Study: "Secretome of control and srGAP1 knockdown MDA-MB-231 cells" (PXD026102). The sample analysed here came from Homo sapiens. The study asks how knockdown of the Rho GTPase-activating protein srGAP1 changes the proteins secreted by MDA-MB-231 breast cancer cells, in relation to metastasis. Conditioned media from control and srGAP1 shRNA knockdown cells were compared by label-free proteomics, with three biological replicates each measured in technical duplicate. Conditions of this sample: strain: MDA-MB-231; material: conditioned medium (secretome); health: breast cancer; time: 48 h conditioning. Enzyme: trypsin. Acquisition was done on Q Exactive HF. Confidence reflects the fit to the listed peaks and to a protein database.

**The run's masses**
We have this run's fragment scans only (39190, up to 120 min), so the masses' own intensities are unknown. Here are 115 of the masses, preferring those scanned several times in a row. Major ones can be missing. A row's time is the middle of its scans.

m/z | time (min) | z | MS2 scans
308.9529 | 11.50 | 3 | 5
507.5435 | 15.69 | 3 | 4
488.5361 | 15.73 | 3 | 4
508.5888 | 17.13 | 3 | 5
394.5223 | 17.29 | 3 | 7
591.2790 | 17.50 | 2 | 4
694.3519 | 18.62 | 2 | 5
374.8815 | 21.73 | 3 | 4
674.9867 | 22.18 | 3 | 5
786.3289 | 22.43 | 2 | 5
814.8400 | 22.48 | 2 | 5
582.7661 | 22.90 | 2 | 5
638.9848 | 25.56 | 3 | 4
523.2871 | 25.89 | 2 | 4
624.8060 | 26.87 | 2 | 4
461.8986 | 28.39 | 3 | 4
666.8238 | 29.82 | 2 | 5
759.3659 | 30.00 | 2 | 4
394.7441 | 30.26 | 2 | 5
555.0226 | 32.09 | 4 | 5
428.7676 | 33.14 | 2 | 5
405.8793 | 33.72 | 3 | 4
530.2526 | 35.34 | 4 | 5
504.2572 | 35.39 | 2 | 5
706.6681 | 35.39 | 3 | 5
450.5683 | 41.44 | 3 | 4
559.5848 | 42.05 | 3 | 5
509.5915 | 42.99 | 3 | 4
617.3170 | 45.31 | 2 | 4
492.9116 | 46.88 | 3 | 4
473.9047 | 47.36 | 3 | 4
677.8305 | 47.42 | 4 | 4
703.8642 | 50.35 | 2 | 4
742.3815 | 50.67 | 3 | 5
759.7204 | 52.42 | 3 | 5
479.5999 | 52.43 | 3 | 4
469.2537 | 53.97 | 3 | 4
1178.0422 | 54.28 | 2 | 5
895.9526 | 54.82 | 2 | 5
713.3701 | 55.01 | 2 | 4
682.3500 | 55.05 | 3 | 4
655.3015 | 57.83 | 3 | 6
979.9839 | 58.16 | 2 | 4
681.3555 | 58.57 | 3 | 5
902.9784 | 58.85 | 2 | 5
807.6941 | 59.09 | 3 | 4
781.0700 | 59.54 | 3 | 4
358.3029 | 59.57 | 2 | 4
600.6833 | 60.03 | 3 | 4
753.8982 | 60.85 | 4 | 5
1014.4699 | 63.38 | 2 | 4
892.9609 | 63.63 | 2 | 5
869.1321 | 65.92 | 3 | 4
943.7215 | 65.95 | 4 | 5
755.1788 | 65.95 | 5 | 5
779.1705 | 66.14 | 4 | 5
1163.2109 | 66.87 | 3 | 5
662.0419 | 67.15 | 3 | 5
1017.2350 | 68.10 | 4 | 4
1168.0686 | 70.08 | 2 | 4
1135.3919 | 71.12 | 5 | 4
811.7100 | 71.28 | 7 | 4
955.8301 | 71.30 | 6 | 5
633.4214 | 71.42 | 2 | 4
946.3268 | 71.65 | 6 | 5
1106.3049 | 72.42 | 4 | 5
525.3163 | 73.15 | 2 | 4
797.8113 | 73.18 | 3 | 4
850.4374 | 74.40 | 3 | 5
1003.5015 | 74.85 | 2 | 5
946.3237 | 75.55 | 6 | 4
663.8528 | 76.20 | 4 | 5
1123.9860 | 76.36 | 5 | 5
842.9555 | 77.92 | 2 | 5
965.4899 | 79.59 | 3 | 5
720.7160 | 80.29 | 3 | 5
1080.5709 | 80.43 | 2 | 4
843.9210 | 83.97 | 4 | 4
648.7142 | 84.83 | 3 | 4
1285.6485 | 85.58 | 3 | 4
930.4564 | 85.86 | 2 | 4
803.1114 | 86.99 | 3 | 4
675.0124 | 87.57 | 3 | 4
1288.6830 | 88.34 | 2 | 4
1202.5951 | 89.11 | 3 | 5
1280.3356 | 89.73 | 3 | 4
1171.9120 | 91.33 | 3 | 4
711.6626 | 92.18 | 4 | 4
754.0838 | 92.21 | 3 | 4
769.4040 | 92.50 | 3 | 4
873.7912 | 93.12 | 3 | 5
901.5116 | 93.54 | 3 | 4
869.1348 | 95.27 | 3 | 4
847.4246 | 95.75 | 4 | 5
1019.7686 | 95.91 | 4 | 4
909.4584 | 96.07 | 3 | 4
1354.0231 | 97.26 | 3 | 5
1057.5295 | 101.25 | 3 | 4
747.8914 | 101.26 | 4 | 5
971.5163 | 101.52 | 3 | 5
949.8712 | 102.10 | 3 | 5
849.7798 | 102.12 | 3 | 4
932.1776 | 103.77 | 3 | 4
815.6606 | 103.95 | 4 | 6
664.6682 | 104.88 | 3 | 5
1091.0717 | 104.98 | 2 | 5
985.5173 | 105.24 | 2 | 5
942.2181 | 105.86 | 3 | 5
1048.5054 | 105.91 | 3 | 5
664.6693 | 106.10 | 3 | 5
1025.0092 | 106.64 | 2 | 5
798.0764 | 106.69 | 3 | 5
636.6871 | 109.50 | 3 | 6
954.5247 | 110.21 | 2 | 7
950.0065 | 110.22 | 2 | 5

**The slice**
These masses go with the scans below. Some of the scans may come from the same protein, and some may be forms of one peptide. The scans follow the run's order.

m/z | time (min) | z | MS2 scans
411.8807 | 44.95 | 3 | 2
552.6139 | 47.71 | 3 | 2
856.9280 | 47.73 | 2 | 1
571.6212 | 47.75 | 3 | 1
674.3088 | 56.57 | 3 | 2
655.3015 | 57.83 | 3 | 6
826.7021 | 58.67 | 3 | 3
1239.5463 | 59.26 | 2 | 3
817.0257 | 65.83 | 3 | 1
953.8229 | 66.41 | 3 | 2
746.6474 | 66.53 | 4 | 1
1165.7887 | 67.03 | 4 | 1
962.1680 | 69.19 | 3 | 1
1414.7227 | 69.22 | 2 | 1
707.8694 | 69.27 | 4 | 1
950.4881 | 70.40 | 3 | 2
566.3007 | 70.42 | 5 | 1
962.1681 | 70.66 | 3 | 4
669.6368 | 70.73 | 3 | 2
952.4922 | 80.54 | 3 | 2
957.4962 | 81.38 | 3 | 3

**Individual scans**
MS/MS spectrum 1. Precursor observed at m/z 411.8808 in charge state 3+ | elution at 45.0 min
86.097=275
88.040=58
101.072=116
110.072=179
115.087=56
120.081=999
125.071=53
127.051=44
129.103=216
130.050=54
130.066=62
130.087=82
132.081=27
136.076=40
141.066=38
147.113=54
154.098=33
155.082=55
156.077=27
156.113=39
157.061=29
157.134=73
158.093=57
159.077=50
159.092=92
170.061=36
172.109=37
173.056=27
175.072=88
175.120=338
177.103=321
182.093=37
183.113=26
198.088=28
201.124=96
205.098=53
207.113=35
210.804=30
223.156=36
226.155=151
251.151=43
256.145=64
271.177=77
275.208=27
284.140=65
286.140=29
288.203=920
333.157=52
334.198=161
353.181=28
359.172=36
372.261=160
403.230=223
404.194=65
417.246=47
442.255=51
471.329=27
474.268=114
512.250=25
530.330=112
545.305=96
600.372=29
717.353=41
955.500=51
Putative IDs:
* GFQALGDAADIR - 0.99
Source protein: Metalloproteinase inhibitor 1 (TIMP1, P01033)
Peak identities:
86.097: Imm-L/I
88.040: Imm-D
101.072: Imm-Q
120.081: Imm-F
158.093: y1-NH3
173.056: int(GD)
175.120: y1
177.103: a2
205.098: b2
271.177: y2-NH3
286.140: int(LGD)
288.203: y2
333.157: b3
403.230: y3
404.194: b4
474.268: y4
545.305: y5
717.353: y7

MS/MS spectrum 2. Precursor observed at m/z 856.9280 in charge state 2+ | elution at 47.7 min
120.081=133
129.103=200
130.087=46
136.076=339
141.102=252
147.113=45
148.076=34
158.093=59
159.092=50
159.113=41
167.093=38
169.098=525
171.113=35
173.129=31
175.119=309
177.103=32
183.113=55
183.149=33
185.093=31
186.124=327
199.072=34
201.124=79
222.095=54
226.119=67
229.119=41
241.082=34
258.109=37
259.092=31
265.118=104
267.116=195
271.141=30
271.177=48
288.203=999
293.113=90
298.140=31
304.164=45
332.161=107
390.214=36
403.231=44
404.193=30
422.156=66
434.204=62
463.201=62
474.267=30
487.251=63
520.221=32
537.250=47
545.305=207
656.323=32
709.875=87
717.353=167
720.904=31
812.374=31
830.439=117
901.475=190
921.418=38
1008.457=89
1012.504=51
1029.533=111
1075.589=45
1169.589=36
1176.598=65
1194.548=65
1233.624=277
Relative to scan 1, the neutral mass is about 479.22 Da heavier. The peaks in common include scan 1's y1, y2, y3, y4, y5 and y7. Moved by the same mass: scan 1's b3 to 812.374 (b6 here).
Putative IDs:
* MYK[Carbamidomethyl]GFQALGDAADIR - 0.60
* [Carbamidomethyl]-MYKGFQALGDAADIR - 0.25
The doubt is over which residue is modified.
Source protein: Metalloproteinase inhibitor 1 (TIMP1, P01033)
Peak identities, assuming the first:
120.081: Imm-F
136.076: Imm-Y
158.093: y1-NH3
171.113: int(LG)
175.119: y1
201.124: int(DI-CO)
229.119: int(DI)
258.109: int(DAA)
267.116: a2
271.177: y2-NH3
288.203: y2
390.214: int(K[Carbamidomethyl]GF)
403.231: y3
404.193: int(GFQA)
463.201: b3-NH3
474.267: y4
520.221: b4-NH3
537.250: b4
545.305: y5
709.875: y13^2
717.353: y7
812.374: b6
830.439: y8
901.475: y9
1012.504: y10-NH3
1029.533: y10
1176.598: y11
1233.624: y12

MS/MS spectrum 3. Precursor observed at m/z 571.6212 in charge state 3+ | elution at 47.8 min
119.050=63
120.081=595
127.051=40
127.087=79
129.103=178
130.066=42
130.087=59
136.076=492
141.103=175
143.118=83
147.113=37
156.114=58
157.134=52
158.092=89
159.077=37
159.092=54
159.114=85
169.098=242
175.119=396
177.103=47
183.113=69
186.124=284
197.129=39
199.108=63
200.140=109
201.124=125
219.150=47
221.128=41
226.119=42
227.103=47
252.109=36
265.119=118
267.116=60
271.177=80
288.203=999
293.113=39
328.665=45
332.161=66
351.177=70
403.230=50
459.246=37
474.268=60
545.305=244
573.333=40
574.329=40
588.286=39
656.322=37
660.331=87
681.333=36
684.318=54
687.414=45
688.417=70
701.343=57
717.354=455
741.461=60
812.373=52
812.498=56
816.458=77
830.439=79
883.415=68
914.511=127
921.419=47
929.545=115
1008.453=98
Relative to scan 1, the neutral mass is about 479.22 Da heavier. Recurring here: scan 1's y1, y2, y3, y4, y5 and y7. Moved by the same mass: that scan's b2 to 684.318 (b5 here), b3 to 812.373 (b6 here), b4 to 883.415 (b7 here).
Putative IDs:
* [Carbamidomethyl]-MYKGFQALGDAADIR - 0.60
* MYK[Carbamidomethyl]GFQALGDAADIR - 0.10
The doubt is over which residue is modified.
Source protein: Metalloproteinase inhibitor 1 (TIMP1, P01033), if the peptide is right
Peak identities, assuming the first:
120.081: Imm-F
136.076: Imm-Y
158.092: y1-NH3
175.119: y1
186.124: int(KG)
271.177: y2-NH3
288.203: y2
403.230: y3
474.268: y4
545.305: y5
656.322: a5
660.331: y6
684.318: b5
717.354: y7
812.373: b6
830.439: y8
883.415: b7

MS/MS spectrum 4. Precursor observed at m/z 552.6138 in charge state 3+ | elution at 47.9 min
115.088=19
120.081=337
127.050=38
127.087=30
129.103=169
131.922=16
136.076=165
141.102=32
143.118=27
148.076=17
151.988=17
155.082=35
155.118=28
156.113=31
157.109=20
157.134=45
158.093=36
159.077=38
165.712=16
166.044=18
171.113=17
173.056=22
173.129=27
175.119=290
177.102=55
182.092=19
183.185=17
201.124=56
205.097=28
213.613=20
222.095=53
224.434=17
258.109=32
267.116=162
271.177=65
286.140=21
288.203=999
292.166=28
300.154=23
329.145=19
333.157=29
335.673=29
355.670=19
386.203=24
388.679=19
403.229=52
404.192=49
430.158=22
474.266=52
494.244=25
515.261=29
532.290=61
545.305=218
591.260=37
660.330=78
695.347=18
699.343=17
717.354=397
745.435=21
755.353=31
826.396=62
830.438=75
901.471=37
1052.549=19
Relative to scan 1, the neutral mass is about 422.20 Da heavier. The peaks in common include scan 1's y1, y2, y3, y4, y5 and y7. Shifted by that mass: that scan's b3 to 755.353 (b6 here), b4 to 826.396 (b7 here).
Putative IDs:
* MYKGFQALGDAADIR - 0.99
Source protein: Metalloproteinase inhibitor 1 (TIMP1, P01033)
Peak identities:
120.081: Imm-F
136.076: Imm-Y
143.118: int(LG-CO)
157.109: y1-H2O
158.093: y1-NH3
171.113: int(LG)
173.056: int(GD)
175.119: y1
177.102: int(GF-CO)
205.097: int(GF)
258.109: int(DAA)
267.116: a2
271.177: y2-NH3
286.140: int(LGD)
288.203: y2
292.166: int(YK)
300.154: int(ADI)
333.157: int(GFQ)
386.203: y3-NH3
403.229: y3
404.192: int(GFQA)
474.266: y4
545.305: y5
660.330: y6
699.343: y7-H2O
717.354: y7
755.353: b6
826.396: b7
830.438: y8
901.471: y9

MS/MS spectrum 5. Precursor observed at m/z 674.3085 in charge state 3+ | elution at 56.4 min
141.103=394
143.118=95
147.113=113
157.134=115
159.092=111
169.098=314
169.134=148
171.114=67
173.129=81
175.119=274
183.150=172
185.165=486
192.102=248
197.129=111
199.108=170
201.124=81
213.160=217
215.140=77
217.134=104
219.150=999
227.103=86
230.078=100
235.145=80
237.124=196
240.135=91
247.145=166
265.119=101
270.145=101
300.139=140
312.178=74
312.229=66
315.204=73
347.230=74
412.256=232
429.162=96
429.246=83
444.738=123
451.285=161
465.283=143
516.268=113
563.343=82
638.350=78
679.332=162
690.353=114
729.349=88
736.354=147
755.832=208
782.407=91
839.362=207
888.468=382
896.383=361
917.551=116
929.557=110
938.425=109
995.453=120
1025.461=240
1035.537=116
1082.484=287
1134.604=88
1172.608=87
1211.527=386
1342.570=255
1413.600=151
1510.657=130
Putative IDs:
* FVYTPAMESVC[Carbamidomethyl]GYFH[Carbamidomethyl]R - 0.50
Source protein: Metalloproteinase inhibitor 1 (TIMP1, P01033), if the peptide is right
Peak identities:
175.119: y1
219.150: a2
247.145: b2
270.145: int(TPA)
300.139: int(PAM)
516.268: y3
736.354: y5
755.832: y12^2
896.383: y6
995.453: y7
1082.484: y8
1211.527: y9
1342.570: b12
1413.600: y11
1510.657: y12

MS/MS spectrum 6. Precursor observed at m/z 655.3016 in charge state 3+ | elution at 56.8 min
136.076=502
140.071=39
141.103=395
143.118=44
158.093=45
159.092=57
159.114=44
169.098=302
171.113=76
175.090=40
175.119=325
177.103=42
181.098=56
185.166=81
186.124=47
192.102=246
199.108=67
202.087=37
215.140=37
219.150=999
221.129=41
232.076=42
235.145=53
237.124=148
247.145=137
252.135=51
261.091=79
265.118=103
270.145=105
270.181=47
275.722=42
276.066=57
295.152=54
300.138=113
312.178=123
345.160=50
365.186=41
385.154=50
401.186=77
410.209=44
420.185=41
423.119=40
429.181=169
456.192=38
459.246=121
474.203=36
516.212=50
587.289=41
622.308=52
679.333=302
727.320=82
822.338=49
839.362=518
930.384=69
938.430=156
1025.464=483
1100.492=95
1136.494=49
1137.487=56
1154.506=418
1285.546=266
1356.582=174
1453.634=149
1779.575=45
Putative IDs:
* FVYTPAMESVC[Carbamidomethyl]GYFHR - 0.99
Source protein: Metalloproteinase inhibitor 1 (TIMP1, P01033)
Peak identities:
136.076: Imm-Y
141.103: int(PA-CO)
158.093: y1-NH3
169.098: int(PA)
171.113: int(TP-CO)
175.119: y1
181.098: int(TP-H2O)
199.108: int(TP)
219.150: a2
237.124: int(YT-CO)
247.145: b2
252.135: int(TPA-H2O)
261.091: int(ME)
265.118: int(YT)
270.145: int(TPA)
295.152: y2-NH3
300.138: int(PAM)
312.178: y2
401.186: int(TPAM)
410.209: b3
420.185: y6^2
429.181: int(PAME)
459.246: y3
516.212: int(PAMES)
622.308: y4
727.320: y12^2
822.338: y6-NH3
839.362: y6
938.430: y7
1025.464: y8
1136.494: y9-H2O
1137.487: y9-NH3
1154.506: y9
1356.582: y11
1453.634: y12

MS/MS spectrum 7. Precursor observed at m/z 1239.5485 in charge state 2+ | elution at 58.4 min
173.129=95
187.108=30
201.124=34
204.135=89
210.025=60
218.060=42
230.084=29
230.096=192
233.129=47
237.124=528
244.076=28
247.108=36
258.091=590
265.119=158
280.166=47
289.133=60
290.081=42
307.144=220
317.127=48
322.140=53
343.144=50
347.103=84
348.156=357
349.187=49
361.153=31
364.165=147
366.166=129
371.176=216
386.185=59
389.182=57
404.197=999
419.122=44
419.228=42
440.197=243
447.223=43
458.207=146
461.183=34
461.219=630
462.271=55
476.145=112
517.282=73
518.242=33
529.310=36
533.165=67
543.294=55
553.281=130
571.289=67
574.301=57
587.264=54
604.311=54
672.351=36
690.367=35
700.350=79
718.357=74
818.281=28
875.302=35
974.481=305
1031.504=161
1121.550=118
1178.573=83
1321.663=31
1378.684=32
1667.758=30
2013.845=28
Putative IDs:
* TYTVGC[Carbamidomethyl]EE[Carbamidomethyl]C[Carbamidomethyl]TVFPC[Carbamidomethyl]LSIPC[Carbamidomethyl]K - 0.65
Source protein: Metalloproteinase inhibitor 1 (TIMP1, P01033), if the peptide is right
Peak identities:
173.129: int(TV-CO)
201.124: int(TV)
218.060: int(GC[Carbamidomethyl])
230.096: int(PC[Carbamidomethyl]-CO)
237.124: a2
247.108: b2-H2O
258.091: int(PC[Carbamidomethyl])
265.119: b2
289.133: y2-H2O
290.081: int(C[Carbamidomethyl]E)
307.144: y2
317.127: int(VGC[Carbamidomethyl])
343.144: int(C[Carbamidomethyl]TV-H2O)
347.103: int(E[Carbamidomethyl]C[Carbamidomethyl])
348.156: b3-H2O
361.153: int(C[Carbamidomethyl]TV)
366.166: b3
371.176: int(PC[Carbamidomethyl]L)
386.185: y3-H2O
404.197: y3
447.223: b4-H2O
458.207: int(PC[Carbamidomethyl]LS)
476.145: int(C[Carbamidomethyl]EE[Carbamidomethyl])
517.282: y4
518.242: int(FPC[Carbamidomethyl]L)
533.165: int(GC[Carbamidomethyl]EE[Carbamidomethyl])
571.289: int(PC[Carbamidomethyl]LSI)
604.311: y5
974.481: y8
1121.550: y9
1321.663: y11
1667.758: y13
2013.845: y16

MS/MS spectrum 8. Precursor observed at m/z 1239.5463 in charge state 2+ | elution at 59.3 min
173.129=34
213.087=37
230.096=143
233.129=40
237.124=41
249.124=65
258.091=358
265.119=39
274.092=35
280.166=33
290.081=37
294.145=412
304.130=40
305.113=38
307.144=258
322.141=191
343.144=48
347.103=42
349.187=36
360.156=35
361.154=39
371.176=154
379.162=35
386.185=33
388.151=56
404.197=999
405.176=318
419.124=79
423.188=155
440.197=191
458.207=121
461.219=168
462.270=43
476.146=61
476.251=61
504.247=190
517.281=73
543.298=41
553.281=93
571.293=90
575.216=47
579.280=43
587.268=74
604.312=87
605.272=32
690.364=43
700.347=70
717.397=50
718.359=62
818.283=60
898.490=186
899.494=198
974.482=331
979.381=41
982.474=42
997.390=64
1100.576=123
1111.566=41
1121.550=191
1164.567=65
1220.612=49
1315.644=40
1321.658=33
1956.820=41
Putative IDs:
* [Carbamidomethyl]-TYTVGC[Carbamidomethyl]EEC[Carbamidomethyl]TVFPC[Carbamidomethyl]LSIPC[Carbamidomethyl]K - 0.75
Source protein: Metalloproteinase inhibitor 1 (TIMP1, P01033), if the peptide is right
Peak identities:
230.096: int(PC[Carbamidomethyl]-CO)
237.124: int(YT-CO)
258.091: int(PC[Carbamidomethyl])
265.119: int(YT)
290.081: int(C[Carbamidomethyl]E)
294.145: a2
304.130: b2-H2O
307.144: y2
322.141: b2
343.144: int(C[Carbamidomethyl]TV-H2O)
347.103: int(GC[Carbamidomethyl]E)
361.154: int(C[Carbamidomethyl]TV)
371.176: int(PC[Carbamidomethyl]L)
386.185: y3-H2O
404.197: y3
405.176: b3-H2O
419.124: int(C[Carbamidomethyl]EE)
423.188: b3
458.207: int(PC[Carbamidomethyl]LS)
476.146: int(GC[Carbamidomethyl]EE)
504.247: b4-H2O
517.281: y4
571.293: int(PC[Carbamidomethyl]LSI)
579.280: b5
604.312: y5
717.397: y6
974.482: y8
979.381: b8-H2O
997.390: b8
1121.550: y9
1220.612: y10
1321.658: y11
1956.820: y16

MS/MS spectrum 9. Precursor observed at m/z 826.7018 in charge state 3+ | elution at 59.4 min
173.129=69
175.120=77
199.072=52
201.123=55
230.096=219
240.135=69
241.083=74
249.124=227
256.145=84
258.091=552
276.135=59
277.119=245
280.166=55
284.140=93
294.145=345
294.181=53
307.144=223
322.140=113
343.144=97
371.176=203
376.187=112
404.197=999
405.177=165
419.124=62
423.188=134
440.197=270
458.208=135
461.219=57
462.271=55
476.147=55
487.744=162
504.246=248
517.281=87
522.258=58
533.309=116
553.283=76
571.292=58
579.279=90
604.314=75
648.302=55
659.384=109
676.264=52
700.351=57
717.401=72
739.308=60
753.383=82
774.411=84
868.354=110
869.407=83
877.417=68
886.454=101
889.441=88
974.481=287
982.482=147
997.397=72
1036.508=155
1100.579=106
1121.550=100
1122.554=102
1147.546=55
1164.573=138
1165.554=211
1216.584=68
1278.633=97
Putative IDs:
* [Carbamidomethyl]-TYTVGC[Carbamidomethyl]EEC[Carbamidomethyl]TVFPC[Carbamidomethyl]LSIPC[Carbamidomethyl]K - 0.75
Source protein: Metalloproteinase inhibitor 1 (TIMP1, P01033), if the peptide is right
Peak identities:
173.129: int(TV-CO)
201.123: int(TV)
230.096: int(PC[Carbamidomethyl]-CO)
258.091: int(PC[Carbamidomethyl])
294.145: a2
307.144: y2
322.140: b2
371.176: int(PC[Carbamidomethyl]L)
404.197: y3
405.177: b3-H2O
419.124: int(C[Carbamidomethyl]EE)
423.188: b3
458.208: int(PC[Carbamidomethyl]LS)
476.147: int(GC[Carbamidomethyl]EE)
487.744: y8^2
504.246: b4-H2O
517.281: y4
522.258: b4
571.292: int(PC[Carbamidomethyl]LSI)
579.279: b5
604.314: y5
717.401: y6
739.308: b6
868.354: b7
974.481: y8
997.397: b8
1121.550: y9
1122.554: y9 M+1

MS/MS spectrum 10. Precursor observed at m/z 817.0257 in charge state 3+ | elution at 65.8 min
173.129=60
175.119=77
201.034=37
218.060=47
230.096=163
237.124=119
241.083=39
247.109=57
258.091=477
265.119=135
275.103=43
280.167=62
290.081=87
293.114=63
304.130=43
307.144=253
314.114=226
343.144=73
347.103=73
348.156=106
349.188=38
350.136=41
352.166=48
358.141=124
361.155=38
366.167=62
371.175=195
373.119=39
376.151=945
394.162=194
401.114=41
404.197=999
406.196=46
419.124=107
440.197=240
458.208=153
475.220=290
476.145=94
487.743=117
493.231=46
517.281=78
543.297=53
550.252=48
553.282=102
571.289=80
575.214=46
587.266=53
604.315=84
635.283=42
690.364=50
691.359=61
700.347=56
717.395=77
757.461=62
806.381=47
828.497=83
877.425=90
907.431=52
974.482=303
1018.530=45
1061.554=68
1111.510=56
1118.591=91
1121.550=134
Putative IDs:
* [Formyl]-TYTVGC[Carbamidomethyl]EEC[Carbamidomethyl]TVFPC[Carbamidomethyl]LSIPC[Carbamidomethyl]K - 0.85
Source protein: Metalloproteinase inhibitor 1 (TIMP1, P01033)
Peak identities:
218.060: int(GC[Carbamidomethyl])
230.096: int(PC[Carbamidomethyl]-CO)
258.091: int(PC[Carbamidomethyl])
265.119: a2
275.103: b2-H2O
290.081: int(C[Carbamidomethyl]E)
293.114: b2
307.144: y2
343.144: int(C[Carbamidomethyl]TV-H2O)
347.103: int(GC[Carbamidomethyl]E)
361.155: int(C[Carbamidomethyl]TV)
366.167: a3
371.175: int(PC[Carbamidomethyl]L)
376.151: b3-H2O
394.162: b3
401.114: int(C[Carbamidomethyl]EE-H2O)
404.197: y3
419.124: int(C[Carbamidomethyl]EE)
458.208: int(PC[Carbamidomethyl]LS)
475.220: b4-H2O
476.145: int(GC[Carbamidomethyl]EE)
487.743: y8^2
493.231: b4
517.281: y4
550.252: b5
571.289: int(PC[Carbamidomethyl]LSI)
604.315: y5
717.395: y6
877.425: y7
974.482: y8
1121.550: y9

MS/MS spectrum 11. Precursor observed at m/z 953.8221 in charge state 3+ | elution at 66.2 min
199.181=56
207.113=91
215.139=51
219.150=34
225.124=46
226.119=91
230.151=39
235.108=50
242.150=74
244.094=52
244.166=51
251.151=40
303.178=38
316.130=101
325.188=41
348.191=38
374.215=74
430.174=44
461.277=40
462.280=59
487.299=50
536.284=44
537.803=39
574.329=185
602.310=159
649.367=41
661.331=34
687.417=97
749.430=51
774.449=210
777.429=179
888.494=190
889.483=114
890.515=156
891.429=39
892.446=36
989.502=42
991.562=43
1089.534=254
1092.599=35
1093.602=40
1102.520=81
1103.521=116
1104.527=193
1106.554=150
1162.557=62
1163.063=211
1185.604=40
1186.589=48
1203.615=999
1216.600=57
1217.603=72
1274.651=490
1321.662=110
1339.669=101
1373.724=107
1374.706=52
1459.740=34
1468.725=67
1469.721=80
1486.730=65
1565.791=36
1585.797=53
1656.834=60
Putative IDs:
* LQDGLLHITTC[Carbamidomethyl]SFVAPW[Dioxidation]NSLSLAQR - 0.90
Source protein: Metalloproteinase inhibitor 1 (TIMP1, P01033)
Peak identities:
207.113: int(SF-CO)
215.139: int(IT)
225.124: b2-NH3
235.108: int(SF)
242.150: b2
244.094: int(QD)
251.151: int(LH)
303.178: y2
316.130: int(PW[Dioxidation])
374.215: y3
430.174: int(PW[Dioxidation]N)
487.299: y4
537.803: b10-H2O^2
574.329: y5
602.310: y10^2
661.331: b12-H2O^2
687.417: y6
749.430: a7
774.449: y7
777.429: b7
888.494: y8
890.515: b8
991.562: b9
1089.534: y9-NH3
1092.599: b10
1093.602: b10 M+1
1106.554: y9
1185.604: y10-H2O
1186.589: y10-NH3
1203.615: y10
1274.651: y11
1321.662: b12-H2O
1339.669: b12
1373.724: y12
1468.725: b13-H2O
1469.721: b13-NH3
1486.730: b13
1585.797: b14
1656.834: b15

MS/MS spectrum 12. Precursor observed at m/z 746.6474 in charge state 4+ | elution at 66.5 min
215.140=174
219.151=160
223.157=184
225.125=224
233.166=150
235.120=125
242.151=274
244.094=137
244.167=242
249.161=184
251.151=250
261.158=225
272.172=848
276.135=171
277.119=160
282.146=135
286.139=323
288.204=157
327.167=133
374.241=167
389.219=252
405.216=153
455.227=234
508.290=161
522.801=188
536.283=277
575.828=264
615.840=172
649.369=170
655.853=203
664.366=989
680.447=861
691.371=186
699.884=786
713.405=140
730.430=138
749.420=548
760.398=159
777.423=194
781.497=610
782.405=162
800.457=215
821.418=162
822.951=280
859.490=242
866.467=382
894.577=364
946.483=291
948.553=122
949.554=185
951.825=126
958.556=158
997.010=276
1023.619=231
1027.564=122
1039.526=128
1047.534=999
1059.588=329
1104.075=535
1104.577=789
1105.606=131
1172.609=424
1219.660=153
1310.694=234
Compared with scan 11, the neutral mass is about 124.12 Da heavier. The peaks in common include that scan's b2 and b7. Moved by the same mass, divided by the ion's charge: that scan's y10^2 to 664.366 (y11^2 here).
Putative IDs:
* LQDGLLHITTC[Carbamidomethyl]SFVAPWNSLSLAQRR - 0.99
Source protein: Metalloproteinase inhibitor 1 (TIMP1, P01033)
Peak identities:
215.140: y5^3
223.157: int(LH-CO)
225.125: b2-NH3
242.151: b2
244.094: int(QD)
251.151: int(LH)
286.139: int(DGL)
389.219: b7^2
405.216: int(SFVA)
522.801: y9^2
615.840: y10^2
655.853: y11-NH3^2
664.366: y11^2
691.371: y12-NH3^2
699.884: y12^2
713.405: y6-NH3
730.430: y6
749.420: y13^2
760.398: b7-NH3
777.423: b7
822.951: y14^2
866.467: y15^2
946.483: y16^2
997.010: y17^2
1027.564: y9-NH3
1047.534: y18^2
1104.075: y19^2
1104.577: y19^2 M+1
1172.609: y20^2
1310.694: y11-NH3

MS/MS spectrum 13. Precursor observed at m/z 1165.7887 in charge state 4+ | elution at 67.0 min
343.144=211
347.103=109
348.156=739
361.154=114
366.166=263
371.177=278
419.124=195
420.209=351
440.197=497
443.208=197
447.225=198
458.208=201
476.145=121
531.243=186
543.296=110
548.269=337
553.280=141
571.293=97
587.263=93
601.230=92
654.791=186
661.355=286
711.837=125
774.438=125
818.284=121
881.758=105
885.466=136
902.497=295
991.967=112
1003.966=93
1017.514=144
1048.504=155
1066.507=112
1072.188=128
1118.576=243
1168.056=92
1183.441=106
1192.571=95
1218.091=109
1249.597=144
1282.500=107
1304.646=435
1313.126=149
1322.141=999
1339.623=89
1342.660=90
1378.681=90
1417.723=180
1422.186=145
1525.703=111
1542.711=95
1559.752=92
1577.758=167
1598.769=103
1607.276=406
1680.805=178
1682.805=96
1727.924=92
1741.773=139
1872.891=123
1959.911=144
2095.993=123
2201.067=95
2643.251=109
Putative IDs:
* TYTVGC[Carbamidomethyl]EEC[Carbamidomethyl]TVFPC[Carbamidomethyl]LSIPC[Carbamidomethyl]K[Carbamidomethyl]LQSGTHC[Carbamidomethyl]LWTDQLLQGSEK - 0.70
Source protein: Metalloproteinase inhibitor 1 (TIMP1, P01033), if the peptide is right
Peak identities:
343.144: int(C[Carbamidomethyl]TV-H2O)
347.103: int(GC[Carbamidomethyl]E)
348.156: b3-H2O
361.154: int(C[Carbamidomethyl]TV)
366.166: b3
371.177: int(PC[Carbamidomethyl]L)
419.124: int(C[Carbamidomethyl]EE)
420.209: y4
443.208: int(PC[Carbamidomethyl]K[Carbamidomethyl])
447.225: b4-H2O
458.208: int(PC[Carbamidomethyl]LS)
476.145: int(GC[Carbamidomethyl]EE)
531.243: y5-NH3
548.269: y5
571.293: int(PC[Carbamidomethyl]LSI)
661.355: y6
774.438: y7
881.758: y22^3
885.466: y8-NH3
902.497: y8
1017.514: y9
1118.576: y10
1183.441: b10-H2O
1282.500: b11-H2O
1304.646: y11
1313.126: y22-H2O^2
1322.141: y22^2
1378.681: y23^2
1417.723: y12
1422.186: y24^2
1559.752: y13-H2O
1577.758: y13
1598.769: y27-NH3^2
1607.276: y27^2
1680.805: y28^2
1872.891: y16
1959.911: y17
2201.067: y19
2643.251: y22

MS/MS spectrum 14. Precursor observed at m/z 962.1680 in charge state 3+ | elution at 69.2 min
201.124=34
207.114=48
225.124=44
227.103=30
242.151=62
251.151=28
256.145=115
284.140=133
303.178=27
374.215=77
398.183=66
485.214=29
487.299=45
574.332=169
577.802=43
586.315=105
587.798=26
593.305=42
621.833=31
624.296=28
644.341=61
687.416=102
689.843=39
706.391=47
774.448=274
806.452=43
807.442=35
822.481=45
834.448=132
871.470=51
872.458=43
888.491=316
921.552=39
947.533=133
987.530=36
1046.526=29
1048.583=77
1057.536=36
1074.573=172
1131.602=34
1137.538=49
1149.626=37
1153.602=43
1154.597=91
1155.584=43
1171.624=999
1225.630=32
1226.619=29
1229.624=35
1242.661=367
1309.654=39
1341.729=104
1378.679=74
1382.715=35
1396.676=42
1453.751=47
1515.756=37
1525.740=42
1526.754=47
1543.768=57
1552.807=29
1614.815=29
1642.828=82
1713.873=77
Against scan 11, the neutral mass is about 25.04 Da heavier. Recurring here: scan 11's b2, y2, y3, y4, y5, y6, y7 and y8.
Putative IDs:
* LQDGLLH[Carbamidomethyl]ITTC[Carbamidomethyl]SFVAPWNSLSLAQR - 0.60
* LQD[Carbamidomethyl]GLLHITTC[Carbamidomethyl]SFVAPWNSLSLAQR - 0.15
The doubt is over which residue is modified.
Source protein: Metalloproteinase inhibitor 1 (TIMP1, P01033), if the peptide is right
Peak identities, assuming the first:
201.124: int(SL)
225.124: b2-NH3
242.151: b2
256.145: int(PW-CO)
284.140: int(PW)
303.178: y2
374.215: y3
398.183: int(PWN)
485.214: int(PWNS)
487.299: y4
574.332: y5
577.802: y10-NH3^2
586.315: y10^2
621.833: y11^2
687.416: y6
689.843: b12-H2O^2
774.448: y7
806.452: a7
834.448: b7
871.470: y8-NH3
888.491: y8
947.533: b8
1048.583: b9
1057.536: y9-NH3
1074.573: y9
1149.626: b10
1153.602: y10-H2O
1154.597: y10-NH3
1171.624: y10
1225.630: y11-NH3
1242.661: y11
1309.654: b11
1341.729: y12
1378.679: b12-H2O
1515.756: a13
1525.740: b13-H2O
1526.754: b13-H2O M+1
1543.768: b13
1642.828: b14
1713.873: b15

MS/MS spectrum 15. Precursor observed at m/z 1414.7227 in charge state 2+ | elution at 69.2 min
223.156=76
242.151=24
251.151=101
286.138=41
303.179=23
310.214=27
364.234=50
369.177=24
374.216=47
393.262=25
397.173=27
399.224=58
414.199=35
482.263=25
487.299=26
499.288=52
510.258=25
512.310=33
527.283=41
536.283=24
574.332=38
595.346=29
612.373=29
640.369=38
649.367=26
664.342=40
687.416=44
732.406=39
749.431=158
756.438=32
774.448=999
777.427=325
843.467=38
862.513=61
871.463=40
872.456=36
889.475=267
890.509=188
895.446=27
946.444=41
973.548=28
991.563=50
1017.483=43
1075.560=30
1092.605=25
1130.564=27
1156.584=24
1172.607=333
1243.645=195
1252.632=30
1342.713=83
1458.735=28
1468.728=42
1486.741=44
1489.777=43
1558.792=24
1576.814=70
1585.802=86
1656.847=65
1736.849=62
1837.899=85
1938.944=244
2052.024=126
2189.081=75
Relative to scan 11, the neutral mass is about 31.01 Da lighter. Recurring here: scan 11's b14, b15, y2, y3, y4, y5, y6 and y7. Moved by the same mass: scan 11's y9 to 1075.560, y10 to 1172.607, y11 to 1243.645, y12 to 1342.713.
Putative IDs:
* LQDGLLHITTC[Carbamidomethyl]SFVAPWN[Deamidated]SLSLAQR - 0.99
Source protein: Metalloproteinase inhibitor 1 (TIMP1, P01033)
Peak identities:
223.156: int(LH-CO)
242.151: b2
251.151: int(LH)
286.138: int(DGL)
303.179: y2
364.234: int(LLH)
374.216: y3
397.173: b4-NH3
399.224: int(DGLL)
414.199: b4
487.299: y4
499.288: a5
510.258: b5-NH3
527.283: b5
574.332: y5
612.373: a6
640.369: b6
687.416: y6
749.431: a7
756.438: y7-H2O
774.448: y7
777.427: b7
862.513: a8
871.463: y8-H2O
872.456: y8-NH3
889.475: y8
890.509: b8
973.548: b9-H2O
991.563: b9
1075.560: y9
1092.605: b10
1172.607: y10
1243.645: y11
1252.632: b11
1342.713: y12
1458.735: a13
1468.728: b13-H2O
1486.741: b13
1489.777: y13
1558.792: y14-H2O
1576.814: y14
1585.802: b14
1656.847: b15
1736.849: y15
1837.899: y16
1938.944: y17
2052.024: y18
2189.081: y19

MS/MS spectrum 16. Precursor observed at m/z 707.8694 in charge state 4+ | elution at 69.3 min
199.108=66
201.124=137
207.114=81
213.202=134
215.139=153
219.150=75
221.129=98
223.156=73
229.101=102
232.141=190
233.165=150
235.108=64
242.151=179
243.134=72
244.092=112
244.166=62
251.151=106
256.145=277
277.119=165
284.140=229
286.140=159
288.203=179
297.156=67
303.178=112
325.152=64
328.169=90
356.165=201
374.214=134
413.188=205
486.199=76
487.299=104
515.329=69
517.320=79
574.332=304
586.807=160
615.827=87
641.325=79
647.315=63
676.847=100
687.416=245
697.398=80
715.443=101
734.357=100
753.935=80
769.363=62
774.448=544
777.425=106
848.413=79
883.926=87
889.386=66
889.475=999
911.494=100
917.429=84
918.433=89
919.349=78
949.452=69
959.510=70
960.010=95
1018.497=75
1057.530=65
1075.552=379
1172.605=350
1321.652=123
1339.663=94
The same neutral mass as scan 15, in a different charge state and at about the same time. Shared peaks include scan 15's y3, y4, y5, y6, y7, y8, y9 and y10.
Putative IDs:
* LQDGLLHITTC[Carbamidomethyl]SFVAPWN[Deamidated]SLSLAQR - 0.99
Source protein: Metalloproteinase inhibitor 1 (TIMP1, P01033)
Peak identities:
201.124: int(SL)
207.114: int(SF-CO)
215.139: int(IT)
223.156: int(LH-CO)
235.108: int(SF)
242.151: b2
244.092: int(QD)
251.151: int(LH)
256.145: int(PW-CO)
284.140: int(PW)
286.140: int(DGL)
303.178: y2
374.214: y3
486.199: int(PWN[Deamidated]S)
487.299: y4
574.332: y5
586.807: y10^2
687.416: y6
774.448: y7
777.425: b7
889.475: y8
1075.552: y9
1172.605: y10
1321.652: b12-H2O
1339.663: b12

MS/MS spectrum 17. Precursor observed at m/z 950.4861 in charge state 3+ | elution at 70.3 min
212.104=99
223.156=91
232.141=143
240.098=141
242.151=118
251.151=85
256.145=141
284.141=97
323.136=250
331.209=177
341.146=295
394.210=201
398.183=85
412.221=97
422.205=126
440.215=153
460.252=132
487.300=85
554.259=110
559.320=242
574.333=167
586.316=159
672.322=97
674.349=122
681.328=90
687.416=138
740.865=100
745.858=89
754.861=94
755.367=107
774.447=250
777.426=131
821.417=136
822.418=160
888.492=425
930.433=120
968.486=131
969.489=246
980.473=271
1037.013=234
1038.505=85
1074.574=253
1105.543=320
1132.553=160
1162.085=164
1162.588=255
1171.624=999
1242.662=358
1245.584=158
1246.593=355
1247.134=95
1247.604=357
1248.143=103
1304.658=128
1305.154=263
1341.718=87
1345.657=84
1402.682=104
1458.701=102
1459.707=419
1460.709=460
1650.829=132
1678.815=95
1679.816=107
Putative IDs: not identified

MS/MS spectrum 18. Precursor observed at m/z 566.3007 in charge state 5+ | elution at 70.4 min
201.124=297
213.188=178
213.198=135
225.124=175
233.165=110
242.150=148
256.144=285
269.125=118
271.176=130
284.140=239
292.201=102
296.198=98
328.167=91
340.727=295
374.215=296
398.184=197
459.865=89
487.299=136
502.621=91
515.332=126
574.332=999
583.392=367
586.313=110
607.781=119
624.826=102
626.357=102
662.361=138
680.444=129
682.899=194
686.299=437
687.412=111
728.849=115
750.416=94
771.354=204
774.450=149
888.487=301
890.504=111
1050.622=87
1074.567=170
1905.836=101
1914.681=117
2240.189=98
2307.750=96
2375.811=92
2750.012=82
Against scan 15, this peptide measures about 0.96 Da lighter. Recurring here: that scan's b2, b8, y3, y4, y5, y6 and y7.
Putative IDs:
* LQDGLLHITTC[Carbamidomethyl]SFVAPWNSLSLAQR - 0.90
Source protein: Metalloproteinase inhibitor 1 (TIMP1, P01033)
Peak identities:
225.124: b2-NH3
242.150: b2
374.215: y3
398.184: int(PWN)
487.299: y4
574.332: y5
586.313: y10^2
662.361: y12-H2O^2
687.412: y6
774.450: y7
888.487: y8
890.504: b8
1074.567: y9

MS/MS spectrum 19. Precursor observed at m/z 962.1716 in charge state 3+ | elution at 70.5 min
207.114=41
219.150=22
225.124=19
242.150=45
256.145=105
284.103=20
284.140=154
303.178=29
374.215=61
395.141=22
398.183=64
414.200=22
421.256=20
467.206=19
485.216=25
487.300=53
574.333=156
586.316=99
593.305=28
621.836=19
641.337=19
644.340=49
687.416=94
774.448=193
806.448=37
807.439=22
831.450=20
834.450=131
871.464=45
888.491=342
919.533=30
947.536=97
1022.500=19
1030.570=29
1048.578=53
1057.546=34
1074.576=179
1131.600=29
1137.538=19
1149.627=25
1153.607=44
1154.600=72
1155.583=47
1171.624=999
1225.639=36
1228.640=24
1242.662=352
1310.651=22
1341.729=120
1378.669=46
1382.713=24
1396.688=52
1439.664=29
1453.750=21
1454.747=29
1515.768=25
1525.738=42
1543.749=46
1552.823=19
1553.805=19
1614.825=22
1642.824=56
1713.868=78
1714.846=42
Compared with scan 18, this peptide measures about 57.03 Da heavier. The peaks in common include that scan's y3, y4, y5, y6, y7, y8, y9 and y10^2. Moved by the same mass: scan 18's b8 to 947.536.
Putative IDs:
* LQDGLLH[Carbamidomethyl]ITTC[Carbamidomethyl]SFVAPWNSLSLAQR - 0.60
* LQD[Carbamidomethyl]GLLHITTC[Carbamidomethyl]SFVAPWNSLSLAQR - 0.15
The doubt is over which residue is modified.
Source protein: Metalloproteinase inhibitor 1 (TIMP1, P01033), if the peptide is right
Peak identities, assuming the first:
225.124: b2-NH3
242.150: b2
256.145: int(PW-CO)
284.140: int(PW)
303.178: y2
374.215: y3
395.141: int(C[Carbamidomethyl]SF)
398.183: int(PWN)
414.200: b4
421.256: int(LLH[Carbamidomethyl])
485.216: int(PWNS)
487.300: y4
574.333: y5
586.316: y10^2
621.836: y11^2
687.416: y6
774.448: y7
834.450: b7
871.464: y8-NH3
888.491: y8
919.533: a8
947.536: b8
1030.570: b9-H2O
1048.578: b9
1057.546: y9-NH3
1074.576: y9
1149.627: b10
1153.607: y10-H2O
1154.600: y10-NH3
1171.624: y10
1225.639: y11-NH3
1242.662: y11
1341.729: y12
1378.669: b12-H2O
1396.688: b12
1515.768: a13
1525.738: b13-H2O
1543.749: b13
1614.825: a14
1642.824: b14
1713.868: b15

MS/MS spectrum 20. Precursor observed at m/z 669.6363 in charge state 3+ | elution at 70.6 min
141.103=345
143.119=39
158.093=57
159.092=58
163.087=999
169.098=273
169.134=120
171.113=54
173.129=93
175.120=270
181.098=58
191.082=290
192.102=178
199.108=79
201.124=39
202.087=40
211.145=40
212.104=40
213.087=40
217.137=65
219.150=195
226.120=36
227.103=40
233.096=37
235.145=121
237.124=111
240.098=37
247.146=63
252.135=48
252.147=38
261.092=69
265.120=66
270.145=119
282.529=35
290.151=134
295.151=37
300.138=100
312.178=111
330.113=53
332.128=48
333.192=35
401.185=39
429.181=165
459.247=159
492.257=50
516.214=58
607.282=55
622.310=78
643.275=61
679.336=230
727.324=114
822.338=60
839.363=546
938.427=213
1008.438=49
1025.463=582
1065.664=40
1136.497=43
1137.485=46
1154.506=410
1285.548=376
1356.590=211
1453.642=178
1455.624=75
Relative to scan 6, the neutral mass is about 43.00 Da heavier. Recurring here: that scan's y4, y6, y7, y8, y9, y11, y12 and y12^2. Moved by the same mass: scan 6's b2 to 290.151.
Putative IDs:
* [Carbamyl]-FVYTPAMESVC[Carbamidomethyl]GYFHR - 0.90
Source protein: Metalloproteinase inhibitor 1 (TIMP1, P01033)
Peak identities:
141.103: int(PA-CO)
158.093: y1-NH3
163.087: a1
169.098: int(PA)
171.113: int(TP-CO)
175.120: y1
181.098: int(TP-H2O)
191.082: b1
199.108: int(TP)
233.096: int(ME-CO)
237.124: int(YT-CO)
252.135: int(TPA-H2O)
261.092: int(ME)
265.120: int(YT)
270.145: int(TPA)
290.151: b2
295.151: y2-NH3
300.138: int(PAM)
312.178: y2
332.128: int(AME)
401.185: int(TPAM)
429.181: int(PAME)
459.247: y3
516.214: int(PAMES)
622.310: y4
643.275: y10^2
679.336: y5
727.324: y12^2
822.338: y6-NH3
839.363: y6
938.427: y7
1008.438: y8-NH3
1025.463: y8
1136.497: y9-H2O
1137.485: y9-NH3
1154.506: y9
1285.548: y10
1356.590: y11
1453.642: y12

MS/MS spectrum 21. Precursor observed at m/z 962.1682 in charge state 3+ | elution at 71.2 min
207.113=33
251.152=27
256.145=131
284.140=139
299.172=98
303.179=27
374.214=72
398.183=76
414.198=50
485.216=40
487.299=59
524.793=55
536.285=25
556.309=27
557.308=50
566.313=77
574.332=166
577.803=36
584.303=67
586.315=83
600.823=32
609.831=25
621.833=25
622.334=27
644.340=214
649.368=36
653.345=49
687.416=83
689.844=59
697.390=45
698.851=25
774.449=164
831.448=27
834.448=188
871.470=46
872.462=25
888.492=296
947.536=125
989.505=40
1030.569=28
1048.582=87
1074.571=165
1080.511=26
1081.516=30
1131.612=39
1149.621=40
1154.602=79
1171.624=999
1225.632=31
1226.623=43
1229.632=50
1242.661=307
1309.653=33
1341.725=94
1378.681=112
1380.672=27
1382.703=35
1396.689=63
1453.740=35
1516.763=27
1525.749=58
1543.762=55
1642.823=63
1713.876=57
Compared with scan 18, this peptide measures about 57.02 Da heavier. The peaks in common include that scan's y3, y4, y5, y6, y7, y8, y9 and y10^2. Moved by the same mass: scan 18's b2 to 299.172, b8 to 947.536.
Putative IDs:
* [Carbamidomethyl]-LQDGLLHITTC[Carbamidomethyl]SFVAPWNSLSLAQR - 0.70
Source protein: Metalloproteinase inhibitor 1 (TIMP1, P01033), if the peptide is right
Peak identities:
251.152: int(LH)
256.145: int(PW-CO)
284.140: int(PW)
299.172: b2
303.179: y2
374.214: y3
398.183: int(PWN)
414.198: b3
485.216: int(PWNS)
487.299: y4
524.793: b9^2
556.309: a5
557.308: y5-NH3
566.313: b10-H2O^2
574.332: y5
577.803: y10-NH3^2
584.303: b5
586.315: y10^2
621.833: y11^2
622.334: y11^2 M+1
687.416: y6
689.844: b12-H2O^2
697.390: b6
698.851: b12^2
774.449: y7
834.448: b7
871.470: y8-NH3
888.492: y8
947.536: b8
1030.569: b9-H2O
1048.582: b9
1074.571: y9
1131.612: b10-H2O
1149.621: b10
1154.602: y10-NH3
1171.624: y10
1225.632: y11-NH3
1242.661: y11
1309.653: b11
1341.725: y12
1378.681: b12-H2O
1396.689: b12
1525.749: b13-H2O
1543.762: b13
1642.823: b14
1713.876: b15

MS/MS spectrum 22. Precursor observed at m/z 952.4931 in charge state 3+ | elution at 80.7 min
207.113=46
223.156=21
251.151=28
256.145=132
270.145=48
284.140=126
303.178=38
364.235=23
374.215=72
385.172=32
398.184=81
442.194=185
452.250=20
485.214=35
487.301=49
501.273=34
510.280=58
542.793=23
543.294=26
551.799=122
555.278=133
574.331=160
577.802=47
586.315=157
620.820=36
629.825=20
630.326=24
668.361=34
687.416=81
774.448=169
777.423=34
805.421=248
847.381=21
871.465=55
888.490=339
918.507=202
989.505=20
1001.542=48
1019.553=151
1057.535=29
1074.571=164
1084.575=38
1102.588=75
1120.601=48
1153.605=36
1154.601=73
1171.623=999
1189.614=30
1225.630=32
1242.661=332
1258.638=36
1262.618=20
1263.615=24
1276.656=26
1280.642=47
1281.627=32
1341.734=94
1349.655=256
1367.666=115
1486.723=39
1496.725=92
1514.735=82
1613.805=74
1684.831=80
Against scan 18, this peptide measures about 27.99 Da heavier. Recurring here: that scan's y3, y4, y5, y6, y7, y8, y9 and y10^2. Moved by the same mass: that scan's b2 to 270.145, b8 to 918.507.
Putative IDs:
* [Formyl]-LQDGLLHITTC[Carbamidomethyl]SFVAPWNSLSLAQR - 0.90
Source protein: Metalloproteinase inhibitor 1 (TIMP1, P01033)
Peak identities:
223.156: int(LH-CO)
251.151: int(LH)
256.145: int(PW-CO)
270.145: b2
284.140: int(PW)
303.178: y2
364.235: int(LLH)
374.215: y3
385.172: b3
398.184: int(PWN)
442.194: b4
485.214: int(PWNS)
487.301: y4
501.273: b9-H2O^2
510.280: b9^2
551.799: b10-H2O^2
555.278: b5
574.331: y5
577.802: y10-NH3^2
586.315: y10^2
668.361: b6
687.416: y6
774.448: y7
777.423: a7
805.421: b7
871.465: y8-NH3
888.490: y8
918.507: b8
1001.542: b9-H2O
1019.553: b9
1057.535: y9-NH3
1074.571: y9
1102.588: b10-H2O
1120.601: b10
1153.605: y10-H2O
1154.601: y10-NH3
1171.623: y10
1225.630: y11-NH3
1242.661: y11
1262.618: b11-H2O
1263.615: b11-NH3
1280.642: b11
1341.734: y12
1349.655: b12-H2O
1367.666: b12
1496.725: b13-H2O
1514.735: b13
1613.805: b14
1684.831: b15

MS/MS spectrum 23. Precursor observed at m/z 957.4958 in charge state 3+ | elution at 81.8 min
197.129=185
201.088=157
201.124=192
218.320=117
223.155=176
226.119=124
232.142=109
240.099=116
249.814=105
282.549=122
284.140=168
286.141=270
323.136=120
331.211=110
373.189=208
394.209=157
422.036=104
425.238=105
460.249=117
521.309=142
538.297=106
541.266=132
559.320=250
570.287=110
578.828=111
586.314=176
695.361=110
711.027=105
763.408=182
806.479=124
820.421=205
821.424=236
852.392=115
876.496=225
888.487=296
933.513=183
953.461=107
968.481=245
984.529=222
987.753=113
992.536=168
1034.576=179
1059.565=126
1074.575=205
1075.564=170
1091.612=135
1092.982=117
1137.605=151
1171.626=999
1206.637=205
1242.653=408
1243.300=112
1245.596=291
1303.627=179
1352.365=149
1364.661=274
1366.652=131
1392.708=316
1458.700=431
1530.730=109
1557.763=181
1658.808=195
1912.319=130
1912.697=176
Putative IDs:
* [Carbamyl]-LQDGLLHITTC[Carbamidomethyl]SFVAPWNSLSLAQR - 0.35
Source protein: Metalloproteinase inhibitor 1 (TIMP1, P01033), if the peptide is right
Peak identities:
286.141: int(DGL)
570.287: b5
586.314: y10^2
820.421: b7
888.487: y8
933.513: b8
1034.576: b9
1074.575: y9
1171.626: y10
1242.653: y11
1364.661: b12-H2O

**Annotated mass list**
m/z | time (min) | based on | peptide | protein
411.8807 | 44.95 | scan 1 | GFQALGDAADIR | TIMP1
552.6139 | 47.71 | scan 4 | MYKGFQALGDAADIR | TIMP1
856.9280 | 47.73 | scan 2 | MYK[Carbamidomethyl]GFQALGDAADIR (site uncertain) | TIMP1
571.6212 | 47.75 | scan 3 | [Carbamidomethyl]-MYKGFQALGDAADIR (uncertain) | TIMP1, if the peptide is right
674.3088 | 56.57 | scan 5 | FVYTPAMESVC[Carbamidomethyl]GYFH[Carbamidomethyl]R (only a guess) | TIMP1, if the peptide is right
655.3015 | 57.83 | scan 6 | FVYTPAMESVC[Carbamidomethyl]GYFHR | TIMP1
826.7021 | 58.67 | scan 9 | [Carbamidomethyl]-TYTVGC[Carbamidomethyl]EEC[Carbamidomethyl]TVFPC[Carbamidomethyl]LSIPC[Carbamidomethyl]K (uncertain) | TIMP1, if the peptide is right
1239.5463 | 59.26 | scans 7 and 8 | [Carbamidomethyl]-TYTVGC[Carbamidomethyl]EEC[Carbamidomethyl]TVFPC[Carbamidomethyl]LSIPC[Carbamidomethyl]K (uncertain) | TIMP1, if the peptide is right
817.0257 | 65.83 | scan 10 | [Formyl]-TYTVGC[Carbamidomethyl]EEC[Carbamidomethyl]TVFPC[Carbamidomethyl]LSIPC[Carbamidomethyl]K | TIMP1
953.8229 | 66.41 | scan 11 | LQDGLLHITTC[Carbamidomethyl]SFVAPW[Dioxidation]NSLSLAQR | TIMP1
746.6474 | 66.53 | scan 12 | LQDGLLHITTC[Carbamidomethyl]SFVAPWNSLSLAQRR | TIMP1
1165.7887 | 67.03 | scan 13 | TYTVGC[Carbamidomethyl]EEC[Carbamidomethyl]TVFPC[Carbamidomethyl]LSIPC[Carbamidomethyl]K[Carbamidomethyl]LQSGTHC[Carbamidomethyl]LWTDQLLQGSEK (uncertain) | TIMP1, if the peptide is right
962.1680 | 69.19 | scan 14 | LQDGLLH[Carbamidomethyl]ITTC[Carbamidomethyl]SFVAPWNSLSLAQR (uncertain) | TIMP1, if the peptide is right
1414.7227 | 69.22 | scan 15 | LQDGLLHITTC[Carbamidomethyl]SFVAPWN[Deamidated]SLSLAQR | TIMP1
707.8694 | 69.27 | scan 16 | LQDGLLHITTC[Carbamidomethyl]SFVAPWN[Deamidated]SLSLAQR | TIMP1
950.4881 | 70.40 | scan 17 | no label | -
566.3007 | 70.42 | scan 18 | LQDGLLHITTC[Carbamidomethyl]SFVAPWNSLSLAQR | TIMP1
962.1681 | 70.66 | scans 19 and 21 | [Carbamidomethyl]-LQDGLLHITTC[Carbamidomethyl]SFVAPWNSLSLAQR (uncertain) | TIMP1, if the peptide is right
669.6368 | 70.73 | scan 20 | [Carbamyl]-FVYTPAMESVC[Carbamidomethyl]GYFHR | TIMP1
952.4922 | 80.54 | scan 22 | [Formyl]-LQDGLLHITTC[Carbamidomethyl]SFVAPWNSLSLAQR | TIMP1
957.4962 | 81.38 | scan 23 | [Carbamyl]-LQDGLLHITTC[Carbamidomethyl]SFVAPWNSLSLAQR (only a guess) | TIMP1, if the peptide is right

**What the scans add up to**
- Scans 1, 2, 4, 6, 10, 11, 12, 15, 16, 18, 20 and 22: 6 peptides of Metalloproteinase inhibitor 1 (TIMP1, P01033). These scans cover residues 68-98, 112-137 and 142-161 of its 207 residues. Scans 3, 5, 7, 8, 9, 13, 14, 19, 21 and 23 may belong here too.